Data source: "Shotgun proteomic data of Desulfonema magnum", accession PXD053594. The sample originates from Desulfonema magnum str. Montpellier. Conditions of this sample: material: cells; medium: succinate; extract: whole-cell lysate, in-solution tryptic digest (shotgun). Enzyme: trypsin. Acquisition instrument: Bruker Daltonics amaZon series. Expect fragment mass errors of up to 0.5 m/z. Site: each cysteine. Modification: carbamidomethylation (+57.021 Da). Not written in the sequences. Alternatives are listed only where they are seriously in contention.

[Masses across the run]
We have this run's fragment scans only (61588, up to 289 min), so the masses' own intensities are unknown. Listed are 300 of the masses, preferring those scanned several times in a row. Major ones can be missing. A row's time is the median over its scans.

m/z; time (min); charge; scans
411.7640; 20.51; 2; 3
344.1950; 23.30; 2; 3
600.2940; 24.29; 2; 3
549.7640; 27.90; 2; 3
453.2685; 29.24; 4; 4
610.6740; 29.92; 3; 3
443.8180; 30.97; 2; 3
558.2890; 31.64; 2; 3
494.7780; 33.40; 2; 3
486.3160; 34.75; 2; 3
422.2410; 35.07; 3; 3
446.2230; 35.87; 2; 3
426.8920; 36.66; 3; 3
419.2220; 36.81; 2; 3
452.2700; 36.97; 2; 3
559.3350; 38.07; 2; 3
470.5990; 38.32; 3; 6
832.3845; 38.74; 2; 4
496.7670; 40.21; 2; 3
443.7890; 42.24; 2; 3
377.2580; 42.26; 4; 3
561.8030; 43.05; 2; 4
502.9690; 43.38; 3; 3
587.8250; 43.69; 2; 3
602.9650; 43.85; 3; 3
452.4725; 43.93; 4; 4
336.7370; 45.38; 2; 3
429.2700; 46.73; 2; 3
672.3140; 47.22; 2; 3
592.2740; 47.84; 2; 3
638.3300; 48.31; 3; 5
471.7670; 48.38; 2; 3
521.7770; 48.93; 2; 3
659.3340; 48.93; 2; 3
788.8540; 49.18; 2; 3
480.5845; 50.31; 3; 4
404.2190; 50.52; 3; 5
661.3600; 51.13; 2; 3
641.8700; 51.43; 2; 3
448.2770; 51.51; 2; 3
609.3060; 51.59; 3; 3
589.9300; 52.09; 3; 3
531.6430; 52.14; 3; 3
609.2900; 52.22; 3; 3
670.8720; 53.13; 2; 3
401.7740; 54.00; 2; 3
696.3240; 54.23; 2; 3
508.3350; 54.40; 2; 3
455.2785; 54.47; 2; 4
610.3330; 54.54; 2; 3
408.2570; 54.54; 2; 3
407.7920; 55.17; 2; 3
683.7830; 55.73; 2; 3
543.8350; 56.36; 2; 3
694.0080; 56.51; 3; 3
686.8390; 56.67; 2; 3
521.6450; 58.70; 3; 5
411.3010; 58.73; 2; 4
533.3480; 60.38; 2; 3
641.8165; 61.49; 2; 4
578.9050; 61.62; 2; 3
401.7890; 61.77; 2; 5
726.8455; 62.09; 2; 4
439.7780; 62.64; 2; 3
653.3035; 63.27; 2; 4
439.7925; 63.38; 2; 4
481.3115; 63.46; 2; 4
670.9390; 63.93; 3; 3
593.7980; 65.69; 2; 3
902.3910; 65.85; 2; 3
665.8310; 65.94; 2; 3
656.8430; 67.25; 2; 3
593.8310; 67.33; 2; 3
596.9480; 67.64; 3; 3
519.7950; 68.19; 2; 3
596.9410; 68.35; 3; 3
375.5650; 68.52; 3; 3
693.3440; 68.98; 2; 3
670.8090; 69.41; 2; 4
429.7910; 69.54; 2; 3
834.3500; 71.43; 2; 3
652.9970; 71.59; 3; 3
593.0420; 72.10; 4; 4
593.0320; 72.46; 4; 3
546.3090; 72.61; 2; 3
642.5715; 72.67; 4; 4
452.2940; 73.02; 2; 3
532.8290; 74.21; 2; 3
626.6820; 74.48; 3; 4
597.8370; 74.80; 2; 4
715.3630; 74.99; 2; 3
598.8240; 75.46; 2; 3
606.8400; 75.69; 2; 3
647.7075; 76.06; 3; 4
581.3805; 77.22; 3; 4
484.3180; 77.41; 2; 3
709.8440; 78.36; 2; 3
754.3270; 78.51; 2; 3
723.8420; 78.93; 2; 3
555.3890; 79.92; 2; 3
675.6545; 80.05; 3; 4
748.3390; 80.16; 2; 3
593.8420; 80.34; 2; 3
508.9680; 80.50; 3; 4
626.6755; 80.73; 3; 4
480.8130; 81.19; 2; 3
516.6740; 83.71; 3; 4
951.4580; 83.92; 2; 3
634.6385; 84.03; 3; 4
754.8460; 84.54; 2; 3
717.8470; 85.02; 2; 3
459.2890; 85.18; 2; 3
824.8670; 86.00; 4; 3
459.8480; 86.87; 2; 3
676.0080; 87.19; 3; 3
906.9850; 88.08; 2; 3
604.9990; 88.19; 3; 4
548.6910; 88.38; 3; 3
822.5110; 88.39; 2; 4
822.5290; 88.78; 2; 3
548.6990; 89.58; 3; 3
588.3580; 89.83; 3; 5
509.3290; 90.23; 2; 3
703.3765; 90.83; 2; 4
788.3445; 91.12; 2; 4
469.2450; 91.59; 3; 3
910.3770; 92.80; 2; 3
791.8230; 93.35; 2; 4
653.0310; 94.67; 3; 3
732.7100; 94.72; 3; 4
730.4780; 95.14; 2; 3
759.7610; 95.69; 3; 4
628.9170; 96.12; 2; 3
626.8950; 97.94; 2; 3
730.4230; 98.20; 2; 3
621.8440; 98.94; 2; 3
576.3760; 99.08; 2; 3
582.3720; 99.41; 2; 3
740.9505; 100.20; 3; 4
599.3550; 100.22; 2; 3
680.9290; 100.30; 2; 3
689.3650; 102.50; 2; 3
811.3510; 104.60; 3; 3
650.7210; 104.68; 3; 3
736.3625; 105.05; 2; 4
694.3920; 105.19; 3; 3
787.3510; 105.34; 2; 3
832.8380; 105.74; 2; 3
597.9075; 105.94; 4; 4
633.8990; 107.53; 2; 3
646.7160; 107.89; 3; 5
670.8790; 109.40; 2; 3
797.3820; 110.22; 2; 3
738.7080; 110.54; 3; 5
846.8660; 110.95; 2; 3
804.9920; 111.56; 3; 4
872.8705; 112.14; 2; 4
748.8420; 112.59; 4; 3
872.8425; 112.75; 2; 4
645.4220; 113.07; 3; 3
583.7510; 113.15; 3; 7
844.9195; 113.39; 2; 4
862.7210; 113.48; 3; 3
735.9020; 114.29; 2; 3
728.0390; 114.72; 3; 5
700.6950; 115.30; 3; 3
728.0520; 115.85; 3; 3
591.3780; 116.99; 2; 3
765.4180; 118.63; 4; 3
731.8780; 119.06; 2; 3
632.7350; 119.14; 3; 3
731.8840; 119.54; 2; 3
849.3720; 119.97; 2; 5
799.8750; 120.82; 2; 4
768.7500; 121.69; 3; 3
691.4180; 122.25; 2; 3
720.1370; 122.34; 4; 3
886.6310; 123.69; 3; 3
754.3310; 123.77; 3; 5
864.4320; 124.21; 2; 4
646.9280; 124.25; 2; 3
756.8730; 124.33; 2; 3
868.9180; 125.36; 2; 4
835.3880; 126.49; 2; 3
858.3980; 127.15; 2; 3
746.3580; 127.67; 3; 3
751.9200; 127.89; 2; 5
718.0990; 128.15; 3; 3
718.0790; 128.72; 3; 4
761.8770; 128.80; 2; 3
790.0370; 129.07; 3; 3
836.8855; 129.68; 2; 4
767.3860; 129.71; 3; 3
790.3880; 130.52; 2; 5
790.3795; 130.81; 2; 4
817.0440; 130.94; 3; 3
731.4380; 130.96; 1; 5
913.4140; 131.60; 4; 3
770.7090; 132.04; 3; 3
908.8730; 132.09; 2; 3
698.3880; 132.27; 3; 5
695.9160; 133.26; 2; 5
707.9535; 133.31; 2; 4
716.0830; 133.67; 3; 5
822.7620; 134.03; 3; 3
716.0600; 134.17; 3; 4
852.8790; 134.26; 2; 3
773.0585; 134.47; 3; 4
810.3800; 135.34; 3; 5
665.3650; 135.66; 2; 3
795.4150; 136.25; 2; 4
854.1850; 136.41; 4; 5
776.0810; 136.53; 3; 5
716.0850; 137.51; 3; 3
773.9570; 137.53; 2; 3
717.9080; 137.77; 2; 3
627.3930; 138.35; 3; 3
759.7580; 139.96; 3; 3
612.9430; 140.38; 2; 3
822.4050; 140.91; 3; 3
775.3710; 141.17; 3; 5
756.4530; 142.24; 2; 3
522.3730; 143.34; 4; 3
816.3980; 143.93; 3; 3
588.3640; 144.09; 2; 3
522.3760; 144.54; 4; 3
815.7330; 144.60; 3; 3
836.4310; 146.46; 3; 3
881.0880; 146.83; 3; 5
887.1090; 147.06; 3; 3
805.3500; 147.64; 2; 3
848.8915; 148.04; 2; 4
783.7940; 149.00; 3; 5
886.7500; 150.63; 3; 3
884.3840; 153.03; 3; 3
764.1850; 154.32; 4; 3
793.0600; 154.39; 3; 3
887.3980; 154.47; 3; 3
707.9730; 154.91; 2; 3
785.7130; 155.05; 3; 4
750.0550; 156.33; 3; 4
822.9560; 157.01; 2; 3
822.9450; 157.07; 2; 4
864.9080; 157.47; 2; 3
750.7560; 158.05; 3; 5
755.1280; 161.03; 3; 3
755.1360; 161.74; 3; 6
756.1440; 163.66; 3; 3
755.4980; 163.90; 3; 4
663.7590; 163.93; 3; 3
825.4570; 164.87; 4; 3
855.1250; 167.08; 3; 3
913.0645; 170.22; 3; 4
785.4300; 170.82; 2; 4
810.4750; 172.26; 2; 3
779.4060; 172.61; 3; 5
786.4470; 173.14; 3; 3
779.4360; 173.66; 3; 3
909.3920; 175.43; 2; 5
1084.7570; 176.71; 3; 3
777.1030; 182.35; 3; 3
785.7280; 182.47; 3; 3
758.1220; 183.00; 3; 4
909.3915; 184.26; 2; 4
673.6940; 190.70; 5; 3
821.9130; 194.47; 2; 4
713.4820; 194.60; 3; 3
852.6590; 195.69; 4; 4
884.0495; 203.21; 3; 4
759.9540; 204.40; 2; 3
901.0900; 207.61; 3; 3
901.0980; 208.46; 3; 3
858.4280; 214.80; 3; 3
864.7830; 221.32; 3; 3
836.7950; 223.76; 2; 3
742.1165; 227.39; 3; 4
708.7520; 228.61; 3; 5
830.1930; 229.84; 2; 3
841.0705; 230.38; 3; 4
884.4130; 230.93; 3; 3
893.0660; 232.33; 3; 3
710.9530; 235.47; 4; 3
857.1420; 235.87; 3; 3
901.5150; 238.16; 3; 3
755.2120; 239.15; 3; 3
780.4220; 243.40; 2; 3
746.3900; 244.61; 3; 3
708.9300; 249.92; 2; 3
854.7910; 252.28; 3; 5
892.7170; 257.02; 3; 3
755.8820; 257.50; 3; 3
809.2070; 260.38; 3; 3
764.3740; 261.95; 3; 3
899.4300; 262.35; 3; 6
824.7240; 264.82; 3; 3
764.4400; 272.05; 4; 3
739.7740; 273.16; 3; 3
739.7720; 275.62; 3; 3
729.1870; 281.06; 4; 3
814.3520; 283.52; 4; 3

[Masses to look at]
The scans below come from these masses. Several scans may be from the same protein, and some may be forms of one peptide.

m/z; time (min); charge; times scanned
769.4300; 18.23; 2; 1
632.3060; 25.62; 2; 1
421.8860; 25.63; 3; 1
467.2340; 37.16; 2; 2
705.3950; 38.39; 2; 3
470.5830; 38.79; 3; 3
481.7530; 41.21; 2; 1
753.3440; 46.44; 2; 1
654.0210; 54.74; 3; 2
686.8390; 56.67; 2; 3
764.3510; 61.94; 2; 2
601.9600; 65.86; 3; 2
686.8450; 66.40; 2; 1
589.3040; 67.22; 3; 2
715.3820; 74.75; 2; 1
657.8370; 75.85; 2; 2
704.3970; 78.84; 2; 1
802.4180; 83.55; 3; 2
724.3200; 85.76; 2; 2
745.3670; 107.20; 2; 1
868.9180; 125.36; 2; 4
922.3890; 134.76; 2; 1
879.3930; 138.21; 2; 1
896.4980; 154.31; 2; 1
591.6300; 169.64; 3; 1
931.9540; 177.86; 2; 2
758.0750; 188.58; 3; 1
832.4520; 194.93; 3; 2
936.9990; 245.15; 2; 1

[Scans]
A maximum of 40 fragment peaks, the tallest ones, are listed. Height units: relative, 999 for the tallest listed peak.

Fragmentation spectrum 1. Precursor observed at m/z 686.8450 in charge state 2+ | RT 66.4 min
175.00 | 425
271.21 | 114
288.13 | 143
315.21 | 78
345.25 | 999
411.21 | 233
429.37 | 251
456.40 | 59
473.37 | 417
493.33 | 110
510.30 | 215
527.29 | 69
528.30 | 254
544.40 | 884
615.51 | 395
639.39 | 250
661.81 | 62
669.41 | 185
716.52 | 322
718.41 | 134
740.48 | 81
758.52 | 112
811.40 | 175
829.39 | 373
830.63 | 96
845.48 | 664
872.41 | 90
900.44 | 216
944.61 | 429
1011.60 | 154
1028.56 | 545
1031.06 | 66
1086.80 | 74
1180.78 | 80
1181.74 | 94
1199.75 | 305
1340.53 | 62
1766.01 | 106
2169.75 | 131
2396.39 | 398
Ion assignments: 175.00: y1+ +R, 288.13: y2+ +L, 345.25: y3+ +G, 473.37: y4+ +Q, 544.40: y5+ +A, 615.51: y6+ +A, 716.52: y7+ +T, 845.48: y8+ +E, 944.61: y9+ +V, 429.37: b5+, 528.30: b6+ +V, 758.52: b8+ +ET, 829.39: b9+ +A, 900.44: b10+ +A, 1028.56: b11+ +Q, 271.21: y2-NH3+, 456.40: y4-NH3+, 527.29: y5-NH3+, 411.21: b5-H2O+, 510.30: b6-H2O+, 639.39: b7-H2O+, 740.48: b8-H2O+, 811.40: b9-H2O+, 1011.60: b11-NH3+, 1180.78: b13-H2O+, 1181.74: b13-NH3+, 872.41: a10+
Possible sequences: {"AATNAVETAAQGLR": 0.99}

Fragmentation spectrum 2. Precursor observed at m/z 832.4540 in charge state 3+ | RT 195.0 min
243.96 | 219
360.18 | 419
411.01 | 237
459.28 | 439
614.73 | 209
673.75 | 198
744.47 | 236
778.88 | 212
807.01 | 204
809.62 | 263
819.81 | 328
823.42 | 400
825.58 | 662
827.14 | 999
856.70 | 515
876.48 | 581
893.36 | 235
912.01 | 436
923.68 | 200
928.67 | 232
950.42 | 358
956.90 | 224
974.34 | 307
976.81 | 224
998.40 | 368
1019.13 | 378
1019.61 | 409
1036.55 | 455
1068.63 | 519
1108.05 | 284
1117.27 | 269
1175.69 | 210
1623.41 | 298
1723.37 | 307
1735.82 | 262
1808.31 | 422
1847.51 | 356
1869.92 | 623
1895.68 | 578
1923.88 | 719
Ion assignments: 360.18: y3+ +VNK, 459.28: y4+ +V, 744.47: y7+ +ATL, 928.67: y9+ +AL, 1869.92: y18+, 923.68: b9+, 819.81: b16++, 876.48: b17++ +L, 912.01: b18++ +A, 1923.88: b19+ +T, 1019.13: b20++ +L, 1068.63: b21++ +V, 243.96: y2-NH3+, 976.81: y19-NH3++
Possible sequences: {"MGKPLVIIAEDVDGEALATLVVNK": 0.90}

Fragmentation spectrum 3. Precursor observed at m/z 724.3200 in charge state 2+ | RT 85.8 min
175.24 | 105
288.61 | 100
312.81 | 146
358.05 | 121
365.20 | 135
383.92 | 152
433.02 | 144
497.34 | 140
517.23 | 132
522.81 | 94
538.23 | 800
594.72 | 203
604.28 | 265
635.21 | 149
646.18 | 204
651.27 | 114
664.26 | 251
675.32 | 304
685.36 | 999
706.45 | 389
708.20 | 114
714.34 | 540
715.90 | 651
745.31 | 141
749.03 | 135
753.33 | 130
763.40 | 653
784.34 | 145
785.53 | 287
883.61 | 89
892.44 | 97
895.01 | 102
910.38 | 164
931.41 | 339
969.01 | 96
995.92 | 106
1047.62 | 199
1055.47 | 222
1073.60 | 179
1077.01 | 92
Ion assignments: 538.23: y4+, 685.36: y5+ +F, 784.34: y6+ +V, 931.41: y7+ +F, 517.23: b6+, 664.26: b7+ +F, 763.40: b8+ +V, 910.38: b9+ +F, 1073.60: b10+ +Y, 646.18: b7-H2O+, 745.31: b8-H2O+, 892.44: b9-H2O+, 1055.47: b10-H2O+
Possible sequences: {"AGSDADFVFYNNK": 0.90}

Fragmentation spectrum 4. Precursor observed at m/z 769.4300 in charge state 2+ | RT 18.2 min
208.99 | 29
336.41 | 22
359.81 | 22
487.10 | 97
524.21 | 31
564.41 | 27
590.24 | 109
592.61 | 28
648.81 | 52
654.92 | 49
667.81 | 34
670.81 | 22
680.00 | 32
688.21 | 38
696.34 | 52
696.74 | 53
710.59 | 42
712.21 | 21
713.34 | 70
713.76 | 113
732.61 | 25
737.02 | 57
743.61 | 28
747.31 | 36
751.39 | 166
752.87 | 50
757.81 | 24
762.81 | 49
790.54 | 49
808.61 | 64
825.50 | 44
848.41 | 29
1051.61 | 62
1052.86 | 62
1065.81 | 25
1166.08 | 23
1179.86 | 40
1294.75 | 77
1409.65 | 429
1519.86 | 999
Ion assignments: 825.50: y7+, 1051.61: y9+ +PE, 1179.86: y10+ +K, 590.24: y10++, 654.92: y11++ +E, 1409.65: y12+ +T, 487.10: b4+, 713.76: b6+ +PE, 1294.75: b11+, 808.61: y7-NH3+
Possible sequences: {"KTEKPEQPVEKPK": 0.99}

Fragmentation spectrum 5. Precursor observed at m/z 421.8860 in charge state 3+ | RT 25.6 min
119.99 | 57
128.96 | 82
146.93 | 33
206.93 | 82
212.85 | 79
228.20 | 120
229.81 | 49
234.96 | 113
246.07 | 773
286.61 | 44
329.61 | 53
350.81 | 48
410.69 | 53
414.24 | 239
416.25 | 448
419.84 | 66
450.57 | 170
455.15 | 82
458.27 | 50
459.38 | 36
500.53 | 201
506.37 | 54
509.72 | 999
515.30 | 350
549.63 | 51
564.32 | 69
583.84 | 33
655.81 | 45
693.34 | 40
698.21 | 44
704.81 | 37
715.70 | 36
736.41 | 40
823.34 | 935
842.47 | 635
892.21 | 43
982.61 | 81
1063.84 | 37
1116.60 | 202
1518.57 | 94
Ion assignments: 146.93: y1+ +K, 246.07: y2+ +V, 458.27: y4+ +PD, 229.81: y4++, 286.61: y5++ +N, 350.81: y6++ +K, 450.57: y8++ +AE, 515.30: y9++ +E, 1116.60: y10+ +S, 234.96: b2+ +FS, 564.32: b5+ +EAE, 509.72: b9++, 128.96: y1-H2O+, 506.37: y9-H2O++, 500.53: b9-H2O++, 206.93: a2+, 228.20: y2-H2O+ or y6-H2O+++, 416.25: parent-H2O+++
Possible sequences: {"FSEAEKNPDVK": 0.99}

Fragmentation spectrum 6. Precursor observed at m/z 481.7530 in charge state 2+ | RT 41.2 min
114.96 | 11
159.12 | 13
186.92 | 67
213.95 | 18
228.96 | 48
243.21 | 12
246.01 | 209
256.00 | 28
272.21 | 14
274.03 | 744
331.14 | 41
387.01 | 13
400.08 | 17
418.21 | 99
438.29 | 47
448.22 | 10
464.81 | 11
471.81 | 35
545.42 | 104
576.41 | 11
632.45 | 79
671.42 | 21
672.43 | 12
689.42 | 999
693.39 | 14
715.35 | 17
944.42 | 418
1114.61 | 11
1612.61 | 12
Ion assignments: 545.42: y5+, 632.45: y6+ +S, 689.42: y7+ +G, 438.29: y8++ +W, 274.03: b2+ +SW, 331.14: b3+ +G, 418.21: b4+ +S, 715.35: b7+ +PTV, 671.42: y7-H2O+, 256.00: b2-H2O+, 246.01: a2+, 159.12: immonium W
Possible sequences: {"SWGSPTVTK": 0.99}

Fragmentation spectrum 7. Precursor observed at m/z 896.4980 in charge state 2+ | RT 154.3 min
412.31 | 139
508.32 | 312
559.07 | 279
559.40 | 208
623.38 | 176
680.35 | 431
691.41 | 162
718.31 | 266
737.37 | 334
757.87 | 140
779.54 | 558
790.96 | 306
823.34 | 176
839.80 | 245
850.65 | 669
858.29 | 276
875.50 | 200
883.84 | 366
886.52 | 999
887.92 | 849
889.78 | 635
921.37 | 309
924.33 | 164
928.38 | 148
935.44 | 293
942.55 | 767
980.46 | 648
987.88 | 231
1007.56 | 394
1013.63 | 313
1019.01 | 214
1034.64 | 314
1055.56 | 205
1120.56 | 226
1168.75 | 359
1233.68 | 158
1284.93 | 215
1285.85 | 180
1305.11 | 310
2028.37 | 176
Ion assignments: 508.32: y4+, 623.38: y5+ +D, 680.35: y6+ +G, 779.54: y7+ +V, 942.55: y8+ +Y, 1055.56: y9+ +I, 1168.75: y10+ +L, 718.31: y12++ +EH, 737.37: b6+, 850.65: b7+ +I, 1013.63: b8+ +Y, 1284.93: b11+ +VGD, 887.92: parent-H2O++, 1285.85: b11+ 13C
Possible sequences: {"LPFEHLIYVGDFLTK": 0.99}

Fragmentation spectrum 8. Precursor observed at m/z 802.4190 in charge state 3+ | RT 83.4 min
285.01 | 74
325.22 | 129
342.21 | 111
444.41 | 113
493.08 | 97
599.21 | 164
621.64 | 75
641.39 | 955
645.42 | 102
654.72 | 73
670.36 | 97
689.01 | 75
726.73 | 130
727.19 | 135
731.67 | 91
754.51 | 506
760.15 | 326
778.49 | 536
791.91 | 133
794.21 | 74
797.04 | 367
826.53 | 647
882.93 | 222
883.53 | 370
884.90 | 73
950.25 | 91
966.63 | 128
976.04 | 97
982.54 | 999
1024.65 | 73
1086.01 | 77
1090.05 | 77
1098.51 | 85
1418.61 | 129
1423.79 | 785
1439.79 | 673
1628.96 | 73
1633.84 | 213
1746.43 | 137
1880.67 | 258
Ion assignments: 641.39: y6+, 778.49: y7+ +H, 982.54: y9+ +GF, 599.21: y11++ +VD, 1439.79: y13+ +KD, 826.53: y15++ +PD, 976.04: y18++ +AID, 689.01: y19+++ +N, 1090.05: y20++ +L, 727.19: y20+++, 760.15: y21+++ +V, 754.51: b7+, 966.63: b9+ +PD, 1423.79: b13+, 882.93: b16++ +GFH, 1633.84: y15-H2O+
Possible sequences: {"KVLNAIDPDKDVDGFHPVNVGR": 0.90}

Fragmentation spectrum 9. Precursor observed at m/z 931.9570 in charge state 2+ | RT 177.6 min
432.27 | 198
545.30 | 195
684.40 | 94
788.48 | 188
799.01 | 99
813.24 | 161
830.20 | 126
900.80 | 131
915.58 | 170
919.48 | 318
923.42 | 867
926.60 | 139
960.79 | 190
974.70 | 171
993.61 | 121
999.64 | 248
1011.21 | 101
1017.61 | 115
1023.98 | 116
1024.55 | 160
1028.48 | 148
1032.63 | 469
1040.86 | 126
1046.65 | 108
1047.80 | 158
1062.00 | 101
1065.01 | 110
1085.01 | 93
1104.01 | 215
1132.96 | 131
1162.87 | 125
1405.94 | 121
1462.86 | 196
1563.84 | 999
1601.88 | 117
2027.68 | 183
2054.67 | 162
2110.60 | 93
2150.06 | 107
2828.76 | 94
Ion assignments: 432.27: y4+, 545.30: y5+ +I, 788.48: y7+ +NE, 919.48: y8+ +M, 1032.63: y9+ +I, 1405.94: y12+ +PFE, 1462.86: y13+ +G, 1563.84: y14+ +T, 1601.88: b14+, 830.20: y15-H2O++, 684.40: b6-H2O+, 926.60: b8-H2O+, 923.42: parent-H2O++
Possible sequences: {"WLTGPFEIMNEIGIDK": 0.99}

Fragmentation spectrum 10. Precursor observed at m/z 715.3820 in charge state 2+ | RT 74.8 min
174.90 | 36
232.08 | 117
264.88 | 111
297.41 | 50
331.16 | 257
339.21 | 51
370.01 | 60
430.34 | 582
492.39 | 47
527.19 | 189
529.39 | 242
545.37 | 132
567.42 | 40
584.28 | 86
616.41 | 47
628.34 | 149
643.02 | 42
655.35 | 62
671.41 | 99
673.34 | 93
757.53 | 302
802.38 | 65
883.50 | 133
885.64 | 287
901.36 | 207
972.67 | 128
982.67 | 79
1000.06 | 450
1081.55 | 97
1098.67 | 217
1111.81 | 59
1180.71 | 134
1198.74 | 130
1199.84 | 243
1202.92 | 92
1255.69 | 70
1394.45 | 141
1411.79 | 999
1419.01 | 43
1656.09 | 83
Ion assignments: 232.08: y2+ +GR, 331.16: y3+ +V, 430.34: y4+ +V, 529.39: y5+ +V, 628.34: y6+ +V, 757.53: y7+ +E, 885.64: y9+ +GA, 972.67: y10+ +S, 1202.92: y12+ +ET, 545.37: b6+, 673.34: b8+ +GA, 802.38: b9+ +E, 901.36: b10+ +V, 1198.74: b13+ +VVV, 1255.69: b14+ +G, 339.21: b4-H2O+, 527.19: b6-H2O+, 584.28: b7-H2O+, 655.35: b8-H2O+, 883.50: b10-H2O+, 982.67: b11-H2O+, 1081.55: b12-H2O+, 1180.71: b13-H2O+
Possible sequences: {"AGVETSGAEVVVVGR": 0.99}

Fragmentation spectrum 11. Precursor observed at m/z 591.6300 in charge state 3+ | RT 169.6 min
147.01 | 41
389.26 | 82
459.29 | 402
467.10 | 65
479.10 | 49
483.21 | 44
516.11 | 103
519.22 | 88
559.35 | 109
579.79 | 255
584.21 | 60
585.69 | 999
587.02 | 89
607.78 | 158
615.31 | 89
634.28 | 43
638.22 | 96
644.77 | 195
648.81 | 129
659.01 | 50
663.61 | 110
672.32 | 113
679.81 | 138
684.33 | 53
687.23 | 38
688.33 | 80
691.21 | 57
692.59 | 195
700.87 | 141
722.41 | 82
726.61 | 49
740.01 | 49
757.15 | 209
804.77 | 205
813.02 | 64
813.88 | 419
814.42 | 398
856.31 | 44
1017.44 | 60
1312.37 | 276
Ion assignments: 147.01: y1+ +K, 389.26: y3+ +EI, 559.35: y5+ +VA, 688.33: y6+ +E, 459.29: y8++ +TQ, 516.11: y9++ +I, 644.77: y11++ +EE, 856.31: b7+, 479.10: b8++ +T, 607.78: b10++ +QE, 813.88: b14++, 804.77: b14-H2O++, 648.81: b11-H2O++ or b11-NH3++, 692.59: y12-H2O++ or b12++, 585.69: parent-H2O+++
Possible sequences: {"EEILEEITQEVAEIK": 0.99}

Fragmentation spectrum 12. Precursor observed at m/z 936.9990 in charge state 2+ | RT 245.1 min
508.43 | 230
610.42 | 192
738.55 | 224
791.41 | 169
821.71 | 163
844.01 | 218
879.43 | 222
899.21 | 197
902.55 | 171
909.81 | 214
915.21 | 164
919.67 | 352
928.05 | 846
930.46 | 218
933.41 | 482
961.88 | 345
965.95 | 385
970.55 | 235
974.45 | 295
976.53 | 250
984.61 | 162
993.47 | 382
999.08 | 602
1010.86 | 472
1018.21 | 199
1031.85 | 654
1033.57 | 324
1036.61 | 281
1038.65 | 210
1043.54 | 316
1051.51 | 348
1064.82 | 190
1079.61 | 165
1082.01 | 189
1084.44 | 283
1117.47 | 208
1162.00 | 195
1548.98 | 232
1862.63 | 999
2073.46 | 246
Ion assignments: 508.43: y4+, 738.55: y6+ +TE, 1036.61: y10+, 610.42: b7+, 993.47: b11+, 1064.82: b12+ +A, 791.41: y7-H2O+, 919.67: b10-NH3+, 976.53: b11-NH3+, 928.05: parent-H2O++
Possible sequences: {"LIGGVAVINVGAATETEMK": 0.90}

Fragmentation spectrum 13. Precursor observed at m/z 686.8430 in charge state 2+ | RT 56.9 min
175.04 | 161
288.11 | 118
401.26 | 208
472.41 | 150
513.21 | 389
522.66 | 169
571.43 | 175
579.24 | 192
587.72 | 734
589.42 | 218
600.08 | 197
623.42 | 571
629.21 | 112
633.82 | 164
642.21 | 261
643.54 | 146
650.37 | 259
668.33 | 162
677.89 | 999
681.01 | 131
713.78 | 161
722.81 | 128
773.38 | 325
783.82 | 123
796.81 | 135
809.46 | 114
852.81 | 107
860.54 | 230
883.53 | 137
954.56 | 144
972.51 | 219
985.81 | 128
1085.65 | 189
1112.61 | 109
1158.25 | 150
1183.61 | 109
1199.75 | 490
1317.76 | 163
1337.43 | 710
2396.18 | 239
Ion assignments: 175.04: y1+ +R, 288.11: y2+ +I, 401.26: y3+ +L, 773.38: y6+ +NEE, 860.54: y7+ +S, 587.72: y10++ +NEA, 513.21: b5+, 600.08: b6+ +S, 972.51: b9+ +NEE, 1085.65: b10+ +L, 642.21: y5-NH3+, 954.56: b9-H2O+, 677.89: parent-H2O++
Possible sequences: {"VVNEASNEELIR": 0.98}

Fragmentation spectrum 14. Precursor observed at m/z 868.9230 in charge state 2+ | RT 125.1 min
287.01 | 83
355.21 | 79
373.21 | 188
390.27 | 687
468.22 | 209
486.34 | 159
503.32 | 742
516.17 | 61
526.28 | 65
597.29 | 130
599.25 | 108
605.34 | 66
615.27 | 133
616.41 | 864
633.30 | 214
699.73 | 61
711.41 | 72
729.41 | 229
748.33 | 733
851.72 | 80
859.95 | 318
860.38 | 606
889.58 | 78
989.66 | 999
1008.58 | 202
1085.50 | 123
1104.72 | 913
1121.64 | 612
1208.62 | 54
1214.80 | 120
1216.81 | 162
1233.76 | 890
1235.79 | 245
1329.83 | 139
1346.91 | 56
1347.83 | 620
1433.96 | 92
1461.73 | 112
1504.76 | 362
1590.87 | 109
Ion assignments: 390.27: y3+ +NEK, 503.32: y4+ +I, 616.41: y5+ +L, 729.41: y6+ +I, 989.66: y8+ +PY, 1104.72: y9+ +D, 1233.76: y10+ +E, 1346.91: y11+ +L, 1433.96: y12+ +S, 1504.76: y13+ +A, 633.30: b6+, 748.33: b7+ +D, 1008.58: b9+ +PY, 1121.64: b10+ +I, 1347.83: b12+ +LI, 1461.73: b13+ +N, 1590.87: b14+ +E, 711.41: y6-H2O+, 615.27: b6-H2O+, 605.34: a6+, 373.21: b4-H2O+ or y3-NH3+, 486.34: b5-H2O+ or y4-NH3+, 1216.81: b11-H2O+ or y10-NH3+, 1329.83: b12-H2O+ or y11-NH3+, 860.38: parent-H2O++
Possible sequences: {"MTASLEDPYILINEK": 0.99}

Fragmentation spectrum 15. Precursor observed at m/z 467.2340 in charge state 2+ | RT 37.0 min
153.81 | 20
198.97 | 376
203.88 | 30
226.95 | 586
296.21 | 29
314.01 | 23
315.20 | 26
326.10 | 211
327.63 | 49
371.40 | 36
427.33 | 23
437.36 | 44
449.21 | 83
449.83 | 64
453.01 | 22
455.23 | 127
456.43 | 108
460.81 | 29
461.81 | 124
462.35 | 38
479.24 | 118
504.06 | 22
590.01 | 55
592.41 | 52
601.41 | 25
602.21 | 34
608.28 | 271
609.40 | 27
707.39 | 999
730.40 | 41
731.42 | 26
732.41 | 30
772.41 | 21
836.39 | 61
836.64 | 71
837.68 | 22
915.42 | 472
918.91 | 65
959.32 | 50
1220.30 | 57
Ion assignments: 479.24: y4+, 608.28: y5+ +E, 707.39: y6+ +V, 836.39: y7+ +E, 226.95: b2+ +PE, 326.10: b3+ +V, 455.23: b4+ +E, 602.21: b5+ +F, 730.40: b6+ +Q, 315.20: y3-NH3+, 462.35: y4-NH3+, 198.97: a2+, 609.40: y5+ 13C
Possible sequences: {"PEVEFQGK": 0.99}

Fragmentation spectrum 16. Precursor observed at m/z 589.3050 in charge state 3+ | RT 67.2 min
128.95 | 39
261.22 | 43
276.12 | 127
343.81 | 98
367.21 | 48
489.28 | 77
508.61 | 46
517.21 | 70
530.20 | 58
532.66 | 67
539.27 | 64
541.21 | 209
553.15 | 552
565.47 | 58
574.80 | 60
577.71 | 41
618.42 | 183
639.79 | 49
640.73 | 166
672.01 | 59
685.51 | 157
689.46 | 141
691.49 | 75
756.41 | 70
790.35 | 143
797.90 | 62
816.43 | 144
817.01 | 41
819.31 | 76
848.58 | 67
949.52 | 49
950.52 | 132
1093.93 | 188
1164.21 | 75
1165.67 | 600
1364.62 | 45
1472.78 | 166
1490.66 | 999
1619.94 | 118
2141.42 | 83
Ion assignments: 489.28: y4+, 618.42: y5+ +E, 689.46: y6+ +A, 790.35: y7+ +T, 950.52: y8+ +C, 541.21: y9++ +M, 640.73: y11++ +AQ, 685.51: b6+, 816.43: b7+ +M, 574.80: b10++ +CTA, 639.79: b11++ +E, 1619.94: b14+ +NVE, 530.20: b9-H2O++, 276.12: y2+ or b2+, 1472.78: b13-H2O+ or y13-H2O+, 1490.66: y13+ or b13+
Possible sequences: {"FKPLAQMCTAENVEK": 0.99}

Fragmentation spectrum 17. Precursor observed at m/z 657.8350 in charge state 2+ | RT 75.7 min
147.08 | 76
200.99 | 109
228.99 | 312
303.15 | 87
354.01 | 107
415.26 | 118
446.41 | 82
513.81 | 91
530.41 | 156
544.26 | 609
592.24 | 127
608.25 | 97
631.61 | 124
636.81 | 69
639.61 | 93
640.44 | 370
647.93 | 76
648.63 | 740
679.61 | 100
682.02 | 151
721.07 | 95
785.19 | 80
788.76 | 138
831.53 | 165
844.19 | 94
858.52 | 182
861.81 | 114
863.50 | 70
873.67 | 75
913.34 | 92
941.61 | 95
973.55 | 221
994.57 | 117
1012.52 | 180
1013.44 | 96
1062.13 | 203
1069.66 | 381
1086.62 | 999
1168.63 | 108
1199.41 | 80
Ion assignments: 147.08: y1+ +K, 303.15: y3+ +GV, 530.41: y5+ +NL, 858.52: y8+ +AEQ, 973.55: y9+ +D, 1086.62: y10+ +L, 544.26: y10++, 228.99: b2+ +VE, 1012.52: b9+, 1069.66: b10+ +G, 1168.63: b11+ +V, 994.57: b9-H2O+, 648.63: parent-H2O++, 1013.44: b9+ 13C
Possible sequences: {"VELDAEQNLGVK": 0.99}

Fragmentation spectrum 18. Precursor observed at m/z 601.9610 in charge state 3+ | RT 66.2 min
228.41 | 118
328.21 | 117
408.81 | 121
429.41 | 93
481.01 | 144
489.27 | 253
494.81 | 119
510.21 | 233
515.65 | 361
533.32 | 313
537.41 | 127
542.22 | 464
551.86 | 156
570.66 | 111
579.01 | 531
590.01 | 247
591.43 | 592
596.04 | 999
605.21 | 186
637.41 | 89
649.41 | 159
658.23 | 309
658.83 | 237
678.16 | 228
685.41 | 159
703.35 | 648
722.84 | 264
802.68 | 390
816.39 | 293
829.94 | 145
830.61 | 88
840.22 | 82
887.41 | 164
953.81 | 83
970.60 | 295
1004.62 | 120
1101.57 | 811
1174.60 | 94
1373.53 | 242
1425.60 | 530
Ion assignments: 489.27: y5+, 703.35: y7+ +VD, 816.39: y8+ +I, 408.81: y8++, 510.21: y10++ +TT, 802.68: y15++, 887.41: b8+, 494.81: b9++ +T, 1101.57: b10+ +I, 658.23: b12++ +VD, 722.84: b14++ +GA, 685.41: y7-H2O+, 542.22: b10-H2O++, 649.41: b12-H2O++, 596.04: parent-H2O+++
Possible sequences: {"ISIDKDNTTIVDGAGER": 0.99}

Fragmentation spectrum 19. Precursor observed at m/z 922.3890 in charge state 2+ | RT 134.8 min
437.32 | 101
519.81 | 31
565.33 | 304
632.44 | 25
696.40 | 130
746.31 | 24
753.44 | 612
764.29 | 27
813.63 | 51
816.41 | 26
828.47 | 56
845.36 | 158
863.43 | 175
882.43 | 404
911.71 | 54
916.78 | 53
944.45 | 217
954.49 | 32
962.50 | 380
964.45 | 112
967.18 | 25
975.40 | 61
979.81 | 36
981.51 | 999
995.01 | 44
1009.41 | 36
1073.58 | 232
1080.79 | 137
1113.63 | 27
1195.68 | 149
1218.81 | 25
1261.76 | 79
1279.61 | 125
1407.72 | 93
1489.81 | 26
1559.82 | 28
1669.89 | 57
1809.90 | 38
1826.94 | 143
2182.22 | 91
Ion assignments: 437.32: y3+ +FDR, 565.33: y4+ +Q, 696.40: y5+ +M, 753.44: y6+ +G, 882.43: y7+ +E, 981.51: y8+ +V, 1080.79: y9+ +V, 1195.68: y10+ +D, 813.63: y14++, 764.29: b7+, 863.43: b8+ +V, 962.50: b9+ +V, 1279.61: b12+ +EGM, 1407.72: b13+ +Q, 1669.89: b15+ +FD, 964.45: y8-NH3+, 746.31: b7-H2O+, 845.36: b8-H2O+, 944.45: b9-H2O+, 1073.58: b10-H2O+, 1261.76: b12-H2O+
Possible sequences: {"SMDTTLDVVEGMQFDR": 0.99}

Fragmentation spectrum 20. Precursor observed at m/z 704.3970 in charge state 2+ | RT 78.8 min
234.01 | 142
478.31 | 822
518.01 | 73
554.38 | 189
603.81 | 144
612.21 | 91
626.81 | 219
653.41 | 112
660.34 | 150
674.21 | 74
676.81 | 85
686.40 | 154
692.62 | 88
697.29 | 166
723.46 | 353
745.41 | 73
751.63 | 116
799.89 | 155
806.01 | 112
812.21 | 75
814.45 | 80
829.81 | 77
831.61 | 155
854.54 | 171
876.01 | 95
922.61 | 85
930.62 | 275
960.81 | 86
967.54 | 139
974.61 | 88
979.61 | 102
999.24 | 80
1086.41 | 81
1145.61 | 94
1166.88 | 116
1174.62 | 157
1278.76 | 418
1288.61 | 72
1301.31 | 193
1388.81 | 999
Ion assignments: 234.01: y2+ +SK, 478.31: y4+ +PF, 854.54: y7+ +YNV, 967.54: y8+ +I, 1166.88: y10+ +AQ, 554.38: b5+, 831.61: b7+ +YN, 930.62: b8+ +V, 1174.62: b10+ +PF, 674.21: y6-NH3+, 814.45: b7-NH3+
Possible sequences: {"KLAQIYNVPFSK": 0.95}

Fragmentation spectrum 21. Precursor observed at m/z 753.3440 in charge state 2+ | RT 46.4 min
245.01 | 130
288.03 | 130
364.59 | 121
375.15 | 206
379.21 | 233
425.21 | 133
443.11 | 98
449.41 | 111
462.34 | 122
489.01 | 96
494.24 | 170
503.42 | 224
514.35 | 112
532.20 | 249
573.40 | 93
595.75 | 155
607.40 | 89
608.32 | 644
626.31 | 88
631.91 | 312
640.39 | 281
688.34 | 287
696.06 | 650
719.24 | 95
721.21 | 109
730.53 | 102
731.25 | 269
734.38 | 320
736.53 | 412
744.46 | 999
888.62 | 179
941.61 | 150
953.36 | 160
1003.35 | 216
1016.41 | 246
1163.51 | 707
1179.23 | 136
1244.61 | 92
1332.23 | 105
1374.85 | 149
Ion assignments: 375.15: y3+ +SLR, 503.42: y4+ +Q, 640.39: y5+ +H, 1016.41: y8+ +ESC, 1163.51: y9+ +F, 631.91: y10++ +V, 696.06: y11++ +Q, 1003.35: b8+, 573.40: y9-H2O++, 1244.61: y10-H2O+, 688.34: b6-H2O+, 744.46: parent-H2O++
Possible sequences: {"DQVFESCHQSLR": 0.99}

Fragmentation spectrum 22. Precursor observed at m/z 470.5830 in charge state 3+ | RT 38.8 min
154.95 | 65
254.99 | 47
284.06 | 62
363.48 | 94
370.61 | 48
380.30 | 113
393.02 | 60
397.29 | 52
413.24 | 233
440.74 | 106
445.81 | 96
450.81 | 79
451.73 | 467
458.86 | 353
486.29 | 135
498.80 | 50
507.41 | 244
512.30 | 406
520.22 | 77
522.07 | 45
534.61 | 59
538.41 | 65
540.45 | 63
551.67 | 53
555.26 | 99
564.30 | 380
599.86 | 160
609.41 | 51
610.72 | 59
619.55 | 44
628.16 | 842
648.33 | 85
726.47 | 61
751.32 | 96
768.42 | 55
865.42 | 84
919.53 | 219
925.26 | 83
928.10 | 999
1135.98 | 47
Ion assignments: 413.24: y3+ +HTR, 512.30: y4+ +V, 726.47: y6+ +TI, 507.41: y9++ +STV, 564.30: y10++ +N, 599.86: y11++ +A, 628.16: y12++ +G, 451.73: y13+++ +P, 154.95: b2+ +GP, 397.29: b5+ +GAN, 555.26: y10-H2O++, 619.55: y12-H2O++, 445.81: y13-H2O+++, 380.30: b5-NH3+, 284.06: b7-H2O++, 768.42: b9-NH3+, 440.74: b10-H2O++, 609.41: b13-H2O++
Possible sequences: {"GPGANSTVTIVHTR": 0.99}

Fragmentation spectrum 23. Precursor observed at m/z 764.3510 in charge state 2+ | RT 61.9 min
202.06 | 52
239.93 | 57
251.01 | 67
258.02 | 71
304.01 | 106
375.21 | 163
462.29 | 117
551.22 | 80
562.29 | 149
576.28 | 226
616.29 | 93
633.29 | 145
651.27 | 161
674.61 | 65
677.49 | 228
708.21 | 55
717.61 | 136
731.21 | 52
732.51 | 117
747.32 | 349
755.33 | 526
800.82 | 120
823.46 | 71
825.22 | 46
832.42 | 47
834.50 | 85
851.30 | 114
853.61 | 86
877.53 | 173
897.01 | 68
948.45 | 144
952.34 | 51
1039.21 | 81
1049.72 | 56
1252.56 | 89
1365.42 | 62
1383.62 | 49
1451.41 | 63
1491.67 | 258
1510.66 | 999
Ion assignments: 375.21: y3+ +VEK, 462.29: y4+ +S, 576.28: y5+ +N, 677.49: y6+ +T, 877.53: y8+ +EA, 948.45: y9+ +A, 651.27: b6+, 851.30: b8+ +EA, 952.34: b9+ +T, 1252.56: b12+ +NSV, 258.02: y2-H2O+, 731.21: y7-NH3+, 616.29: y12-H2O++, 562.29: b5-H2O+, 633.29: b6-H2O+, 251.01: a2+, 823.46: a8+, 755.33: parent-H2O++
Possible sequences: {"MFAETAEATNSVEK": 0.99}

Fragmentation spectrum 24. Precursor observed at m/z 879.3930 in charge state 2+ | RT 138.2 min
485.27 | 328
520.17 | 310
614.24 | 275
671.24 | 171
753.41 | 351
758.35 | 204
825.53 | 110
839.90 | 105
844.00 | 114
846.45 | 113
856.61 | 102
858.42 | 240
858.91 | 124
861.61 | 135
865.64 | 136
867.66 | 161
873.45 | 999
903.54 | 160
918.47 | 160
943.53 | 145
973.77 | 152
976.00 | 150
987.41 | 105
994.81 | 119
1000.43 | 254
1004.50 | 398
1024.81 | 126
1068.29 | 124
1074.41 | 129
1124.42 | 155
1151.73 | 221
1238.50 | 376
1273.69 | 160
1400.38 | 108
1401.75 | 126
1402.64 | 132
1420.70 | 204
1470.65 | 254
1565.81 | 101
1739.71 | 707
Ion assignments: 485.27: y3+ +FYR, 614.24: y4+ +E, 671.24: y5+ +G, 758.35: y6+ +S, 873.45: y7+ +D, 1004.50: y8+ +M, 1151.73: y9+ +F, 1238.50: y10+ +S, 1401.75: y11+ +Y, 844.00: y14++ +GDL, 520.17: b5+, 1000.43: b9+, 1273.69: b12+ +SGE, 1420.70: b13+ +F, 987.41: y8-NH3+, 1402.64: b13-H2O+
Possible sequences: {"AGDLYSFMDSGEFYR": 0.99}

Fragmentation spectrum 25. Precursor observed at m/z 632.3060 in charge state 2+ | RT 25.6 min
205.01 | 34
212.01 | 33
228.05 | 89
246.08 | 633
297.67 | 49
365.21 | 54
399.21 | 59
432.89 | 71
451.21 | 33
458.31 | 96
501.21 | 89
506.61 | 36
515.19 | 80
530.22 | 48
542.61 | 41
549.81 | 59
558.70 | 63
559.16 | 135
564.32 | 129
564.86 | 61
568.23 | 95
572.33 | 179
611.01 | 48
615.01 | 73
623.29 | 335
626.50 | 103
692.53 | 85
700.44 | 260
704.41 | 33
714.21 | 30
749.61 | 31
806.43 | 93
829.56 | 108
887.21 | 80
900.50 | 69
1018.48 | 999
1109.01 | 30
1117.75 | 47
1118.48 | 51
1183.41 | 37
Same neutral mass as scan 5, in a different charge state and at about the same time. Recurring here: that scan's b5+, y2+, y4+ and y9++.
Ion assignments: 246.08: y2+ +VK, 458.31: y4+ +PD, 572.33: y5+ +N, 700.44: y6+ +K, 829.56: y7+ +E, 900.50: y8+ +A, 515.19: y9++ +E, 564.32: b5+, 692.53: b6+ +K, 806.43: b7+ +N, 1018.48: b9+ +PD, 1117.75: b10+ +V, 549.81: y10-H2O++, 559.16: y10++ or b10++, 623.29: parent-H2O++
Possible sequences: {"FSEAEKNPDVK": 0.99}

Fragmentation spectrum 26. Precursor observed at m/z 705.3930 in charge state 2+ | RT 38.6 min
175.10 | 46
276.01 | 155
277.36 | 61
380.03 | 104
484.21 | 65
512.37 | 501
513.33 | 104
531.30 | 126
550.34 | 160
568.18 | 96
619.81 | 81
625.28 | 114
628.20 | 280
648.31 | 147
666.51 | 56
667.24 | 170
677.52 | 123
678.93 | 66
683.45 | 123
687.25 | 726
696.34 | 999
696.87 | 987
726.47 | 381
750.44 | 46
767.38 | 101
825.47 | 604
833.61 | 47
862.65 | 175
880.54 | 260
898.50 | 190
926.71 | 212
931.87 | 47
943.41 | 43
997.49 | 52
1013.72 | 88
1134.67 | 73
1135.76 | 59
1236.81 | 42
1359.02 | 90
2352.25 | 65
The same neutral mass as scan 22, at another charge and at about the same time. The peaks in common include that scan's y4+, y6+ and y12++.
Ion assignments: 175.10: y1+ +R, 276.01: y2+ +T, 512.37: y4+ +VH, 625.28: y5+ +I, 726.47: y6+ +T, 825.47: y7+ +V, 926.71: y8+ +T, 1013.72: y9+ +S, 628.20: y12++ +GAN, 484.21: b6+, 898.50: b10+, 997.49: b11+ +V, 1134.67: b12+ +H, 380.03: b5-NH3+, 666.51: b8-H2O+, 667.24: b8-NH3+, 767.38: b9-H2O+, 880.54: b10-H2O+, 568.18: b7-NH3+ or b12++, 619.81: y12-H2O++ or y12-NH3++, 696.34: parent-H2O++, 513.33: y4+ 13C, 1135.76: b12+ 13C
Possible sequences: {"GPGANSTVTIVHTR": 0.99}

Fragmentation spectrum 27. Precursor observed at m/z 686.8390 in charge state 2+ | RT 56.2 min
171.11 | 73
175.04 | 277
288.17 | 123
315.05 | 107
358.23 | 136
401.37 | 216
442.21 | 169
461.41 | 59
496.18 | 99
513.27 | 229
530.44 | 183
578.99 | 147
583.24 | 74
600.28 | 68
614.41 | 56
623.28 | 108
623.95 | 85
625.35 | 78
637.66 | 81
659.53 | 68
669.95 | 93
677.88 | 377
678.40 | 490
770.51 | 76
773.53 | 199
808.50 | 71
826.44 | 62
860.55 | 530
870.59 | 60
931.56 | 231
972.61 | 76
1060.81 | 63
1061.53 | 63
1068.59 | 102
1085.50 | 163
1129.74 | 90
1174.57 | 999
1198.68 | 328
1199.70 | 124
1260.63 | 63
Same precursor as scan 13. Shared peaks include that scan's b6+, b9+, b10+, y1+, y2+, y3+, y6+ and y7+.
Ion assignments: 175.04: y1+ +R, 288.17: y2+ +I, 401.37: y3+ +L, 530.44: y4+ +E, 659.53: y5+ +E, 773.53: y6+ +N, 860.55: y7+ +S, 931.56: y8+ +A, 1060.81: y9+ +E, 1174.57: y10+ +N, 637.66: y11++ +V, 442.21: b4+, 513.27: b5+ +A, 600.28: b6+ +S, 972.61: b9+ +NEE, 1085.50: b10+ +L, 1198.68: b11+ +I, 578.99: y10-H2O++, 496.18: b5-NH3+, 583.24: b6-NH3+, 826.44: b8-NH3+, 1068.59: b10-NH3+, 171.11: a2+, 677.88: parent-H2O++, 1199.70: b11+ 13C
Possible sequences: {"VVNEASNEELIR": 0.99}

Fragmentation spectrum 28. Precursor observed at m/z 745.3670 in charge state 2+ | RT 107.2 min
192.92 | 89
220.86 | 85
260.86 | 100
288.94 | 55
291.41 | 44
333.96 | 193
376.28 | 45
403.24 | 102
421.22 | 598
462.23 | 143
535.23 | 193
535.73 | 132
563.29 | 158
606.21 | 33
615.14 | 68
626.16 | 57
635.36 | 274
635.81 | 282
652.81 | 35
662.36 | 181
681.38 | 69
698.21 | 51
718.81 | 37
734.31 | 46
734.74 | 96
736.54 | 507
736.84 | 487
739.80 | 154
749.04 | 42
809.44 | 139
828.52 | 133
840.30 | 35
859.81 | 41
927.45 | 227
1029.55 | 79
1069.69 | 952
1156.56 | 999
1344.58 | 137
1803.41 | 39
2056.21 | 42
Ion assignments: 462.23: y4+, 563.29: y5+ +T, 662.36: y6+ +V, 809.44: y7+ +F, 1069.69: y9+ +PY, 535.23: y9++, 1156.56: y10+ +S, 635.81: y11++ +L, 421.22: b4+, 681.38: b6+ +PY, 828.52: b7+ +F, 927.45: b8+ +V, 403.24: b4-H2O+, 736.54: parent-H2O++
Possible sequences: {"GYLSPYFVTDAEK": 0.99}

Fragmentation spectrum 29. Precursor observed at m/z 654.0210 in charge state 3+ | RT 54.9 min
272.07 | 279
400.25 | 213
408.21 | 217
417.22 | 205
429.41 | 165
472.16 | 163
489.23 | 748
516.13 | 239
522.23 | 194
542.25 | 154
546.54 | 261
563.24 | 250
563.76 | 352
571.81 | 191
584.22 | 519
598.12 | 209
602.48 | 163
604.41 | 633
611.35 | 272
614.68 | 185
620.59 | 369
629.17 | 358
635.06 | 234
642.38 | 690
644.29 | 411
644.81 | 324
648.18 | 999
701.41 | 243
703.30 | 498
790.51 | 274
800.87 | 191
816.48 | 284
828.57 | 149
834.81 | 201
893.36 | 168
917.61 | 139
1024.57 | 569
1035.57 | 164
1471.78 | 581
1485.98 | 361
Relative to scan 18, this peptide measures about 156.18 Da heavier. The peaks in common include that scan's y5+, y7+ and y8+. Moved by the same mass, divided by the ion's charge: that scan's b14++ to 800.87 (b15++ here).
Ion assignments: 489.23: y5+, 604.41: y6+ +D, 703.30: y7+ +V, 816.48: y8+ +I, 917.61: y9+ +T, 828.57: b7+, 522.23: b9++ +NT, 629.17: b11++ +TI, 1471.78: b13+ +VD, 800.87: b15++ +GA, 563.76: b10-H2O++, 620.59: b11-H2O++, 472.16: y5-NH3+ or b8++, 893.36: b17++ or y17-H2O++, 648.18: parent-H2O+++
Possible sequences: {"RISIDKDNTTIVDGAGER": 0.99}

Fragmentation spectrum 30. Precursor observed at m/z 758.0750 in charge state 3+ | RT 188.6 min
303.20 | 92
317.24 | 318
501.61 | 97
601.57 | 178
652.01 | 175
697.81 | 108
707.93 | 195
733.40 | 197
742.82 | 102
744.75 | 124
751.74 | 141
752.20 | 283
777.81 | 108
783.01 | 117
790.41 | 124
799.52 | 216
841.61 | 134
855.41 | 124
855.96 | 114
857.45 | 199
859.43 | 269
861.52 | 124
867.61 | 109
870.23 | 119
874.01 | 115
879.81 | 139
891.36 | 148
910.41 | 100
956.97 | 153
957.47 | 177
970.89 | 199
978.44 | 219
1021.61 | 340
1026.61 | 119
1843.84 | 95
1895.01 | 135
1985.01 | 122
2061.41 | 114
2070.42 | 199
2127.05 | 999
Ion assignments: 317.24: y3+ +GIK, 601.57: y12++, 652.01: y13++ +T, 857.45: y17++, 2070.42: y20+ +LED, 744.75: b7+ or y7-NH3+
Possible sequences: {"AMLEDIAILTGGQVVSEDLGIK": 0.90}

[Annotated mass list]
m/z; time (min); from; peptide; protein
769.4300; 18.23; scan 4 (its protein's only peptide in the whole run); KTEKPEQPVEKPK; Cohesin domain-containing protein (A0A975BRB0) (rests on one peptide)
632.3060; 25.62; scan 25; FSEAEKNPDVK; enoyl-CoA hydratase (A0A975BPW0)
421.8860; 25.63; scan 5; FSEAEKNPDVK; enoyl-CoA hydratase (A0A975BPW0)
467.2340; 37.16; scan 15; PEVEFQGK; dsrC
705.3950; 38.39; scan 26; GPGANSTVTIVHTR; folD
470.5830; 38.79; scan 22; GPGANSTVTIVHTR; folD
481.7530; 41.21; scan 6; SWGSPTVTK; groL
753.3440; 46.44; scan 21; DQVFESCHQSLR; Aldo/keto reductase (A0A975BWE8)
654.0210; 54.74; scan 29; RISIDKDNTTIVDGAGER; groL
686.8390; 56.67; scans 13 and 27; VVNEASNEELIR; TerD domain-containing protein (A0A975GTG2)
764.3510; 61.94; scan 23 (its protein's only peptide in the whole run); MFAETAEATNSVEK; Formate dehydrogenase family protein (A0A975BHH9) (rests on one peptide)
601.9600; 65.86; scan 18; ISIDKDNTTIVDGAGER; groL
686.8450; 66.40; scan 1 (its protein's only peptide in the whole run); AATNAVETAAQGLR; Dodecin domain-containing protein (A0A975BX52) (rests on one peptide)
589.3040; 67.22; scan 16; FKPLAQMCTAENVEK; enoyl-CoA hydratase (A0A975BPW0)
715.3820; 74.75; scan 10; AGVETSGAEVVVVGR; folD
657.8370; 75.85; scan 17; VELDAEQNLGVK; groL
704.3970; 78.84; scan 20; KLAQIYNVPFSK; DUF697 (A0A975GNC1)
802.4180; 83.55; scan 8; KVLNAIDPDKDVDGFHPVNVGR; folD
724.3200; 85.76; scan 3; AGSDADFVFYNNK; TerD domain-containing protein (A0A975GTG2)
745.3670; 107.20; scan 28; GYLSPYFVTDAEK; groL
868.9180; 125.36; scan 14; MTASLEDPYILINEK; groL
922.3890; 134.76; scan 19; SMDTTLDVVEGMQFDR; groL
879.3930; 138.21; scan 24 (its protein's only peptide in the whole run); AGDLYSFMDSGEFYR; serC (rests on one peptide)
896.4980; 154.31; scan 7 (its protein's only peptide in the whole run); LPFEHLIYVGDFLTK; Tetrapyrrole methylase (A0A975BWU9) (rests on one peptide)
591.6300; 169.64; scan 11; EEILEEITQEVAEIK; folD
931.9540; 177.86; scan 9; WLTGPFEIMNEIGIDK; enoyl-CoA hydratase (A0A975BPW0)
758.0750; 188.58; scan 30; AMLEDIAILTGGQVVSEDLGIK; groL
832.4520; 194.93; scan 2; MGKPLVIIAEDVDGEALATLVVNK; groL
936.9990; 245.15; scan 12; LIGGVAVINVGAATETEMK; groL

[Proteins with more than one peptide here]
- Scans 2, 6, 12, 14, 17, 18, 19, 28, 29 and 30: 10 peptides of Chaperonin GroEL (groL, A0A975BVW0). These scans cover residues 42-50, 181-224, 242-265, 286-307, 321-338, 371-389 and 428-439 of its 548 residues.
- Scans 3, 13 and 27: 2 peptides of TerD domain-containing protein (dnm_090450, A0A975GTG2). These scans cover residues 55-67 and 132-143 of its 193 residues.
- Scans 5, 9, 16 and 25: 3 peptides of enoyl-CoA hydratase (dnm_055620, A0A975BPW0). These scans cover residues 322-337, 407-417 and 583-597 of its 679 residues.
- Scans 8, 10, 11, 22 and 26: 4 peptides of Bifunctional protein FolD (folD, A0A975GM66). These scans cover residues 13-27, 109-130, 155-169 and 185-198 of its 301 residues.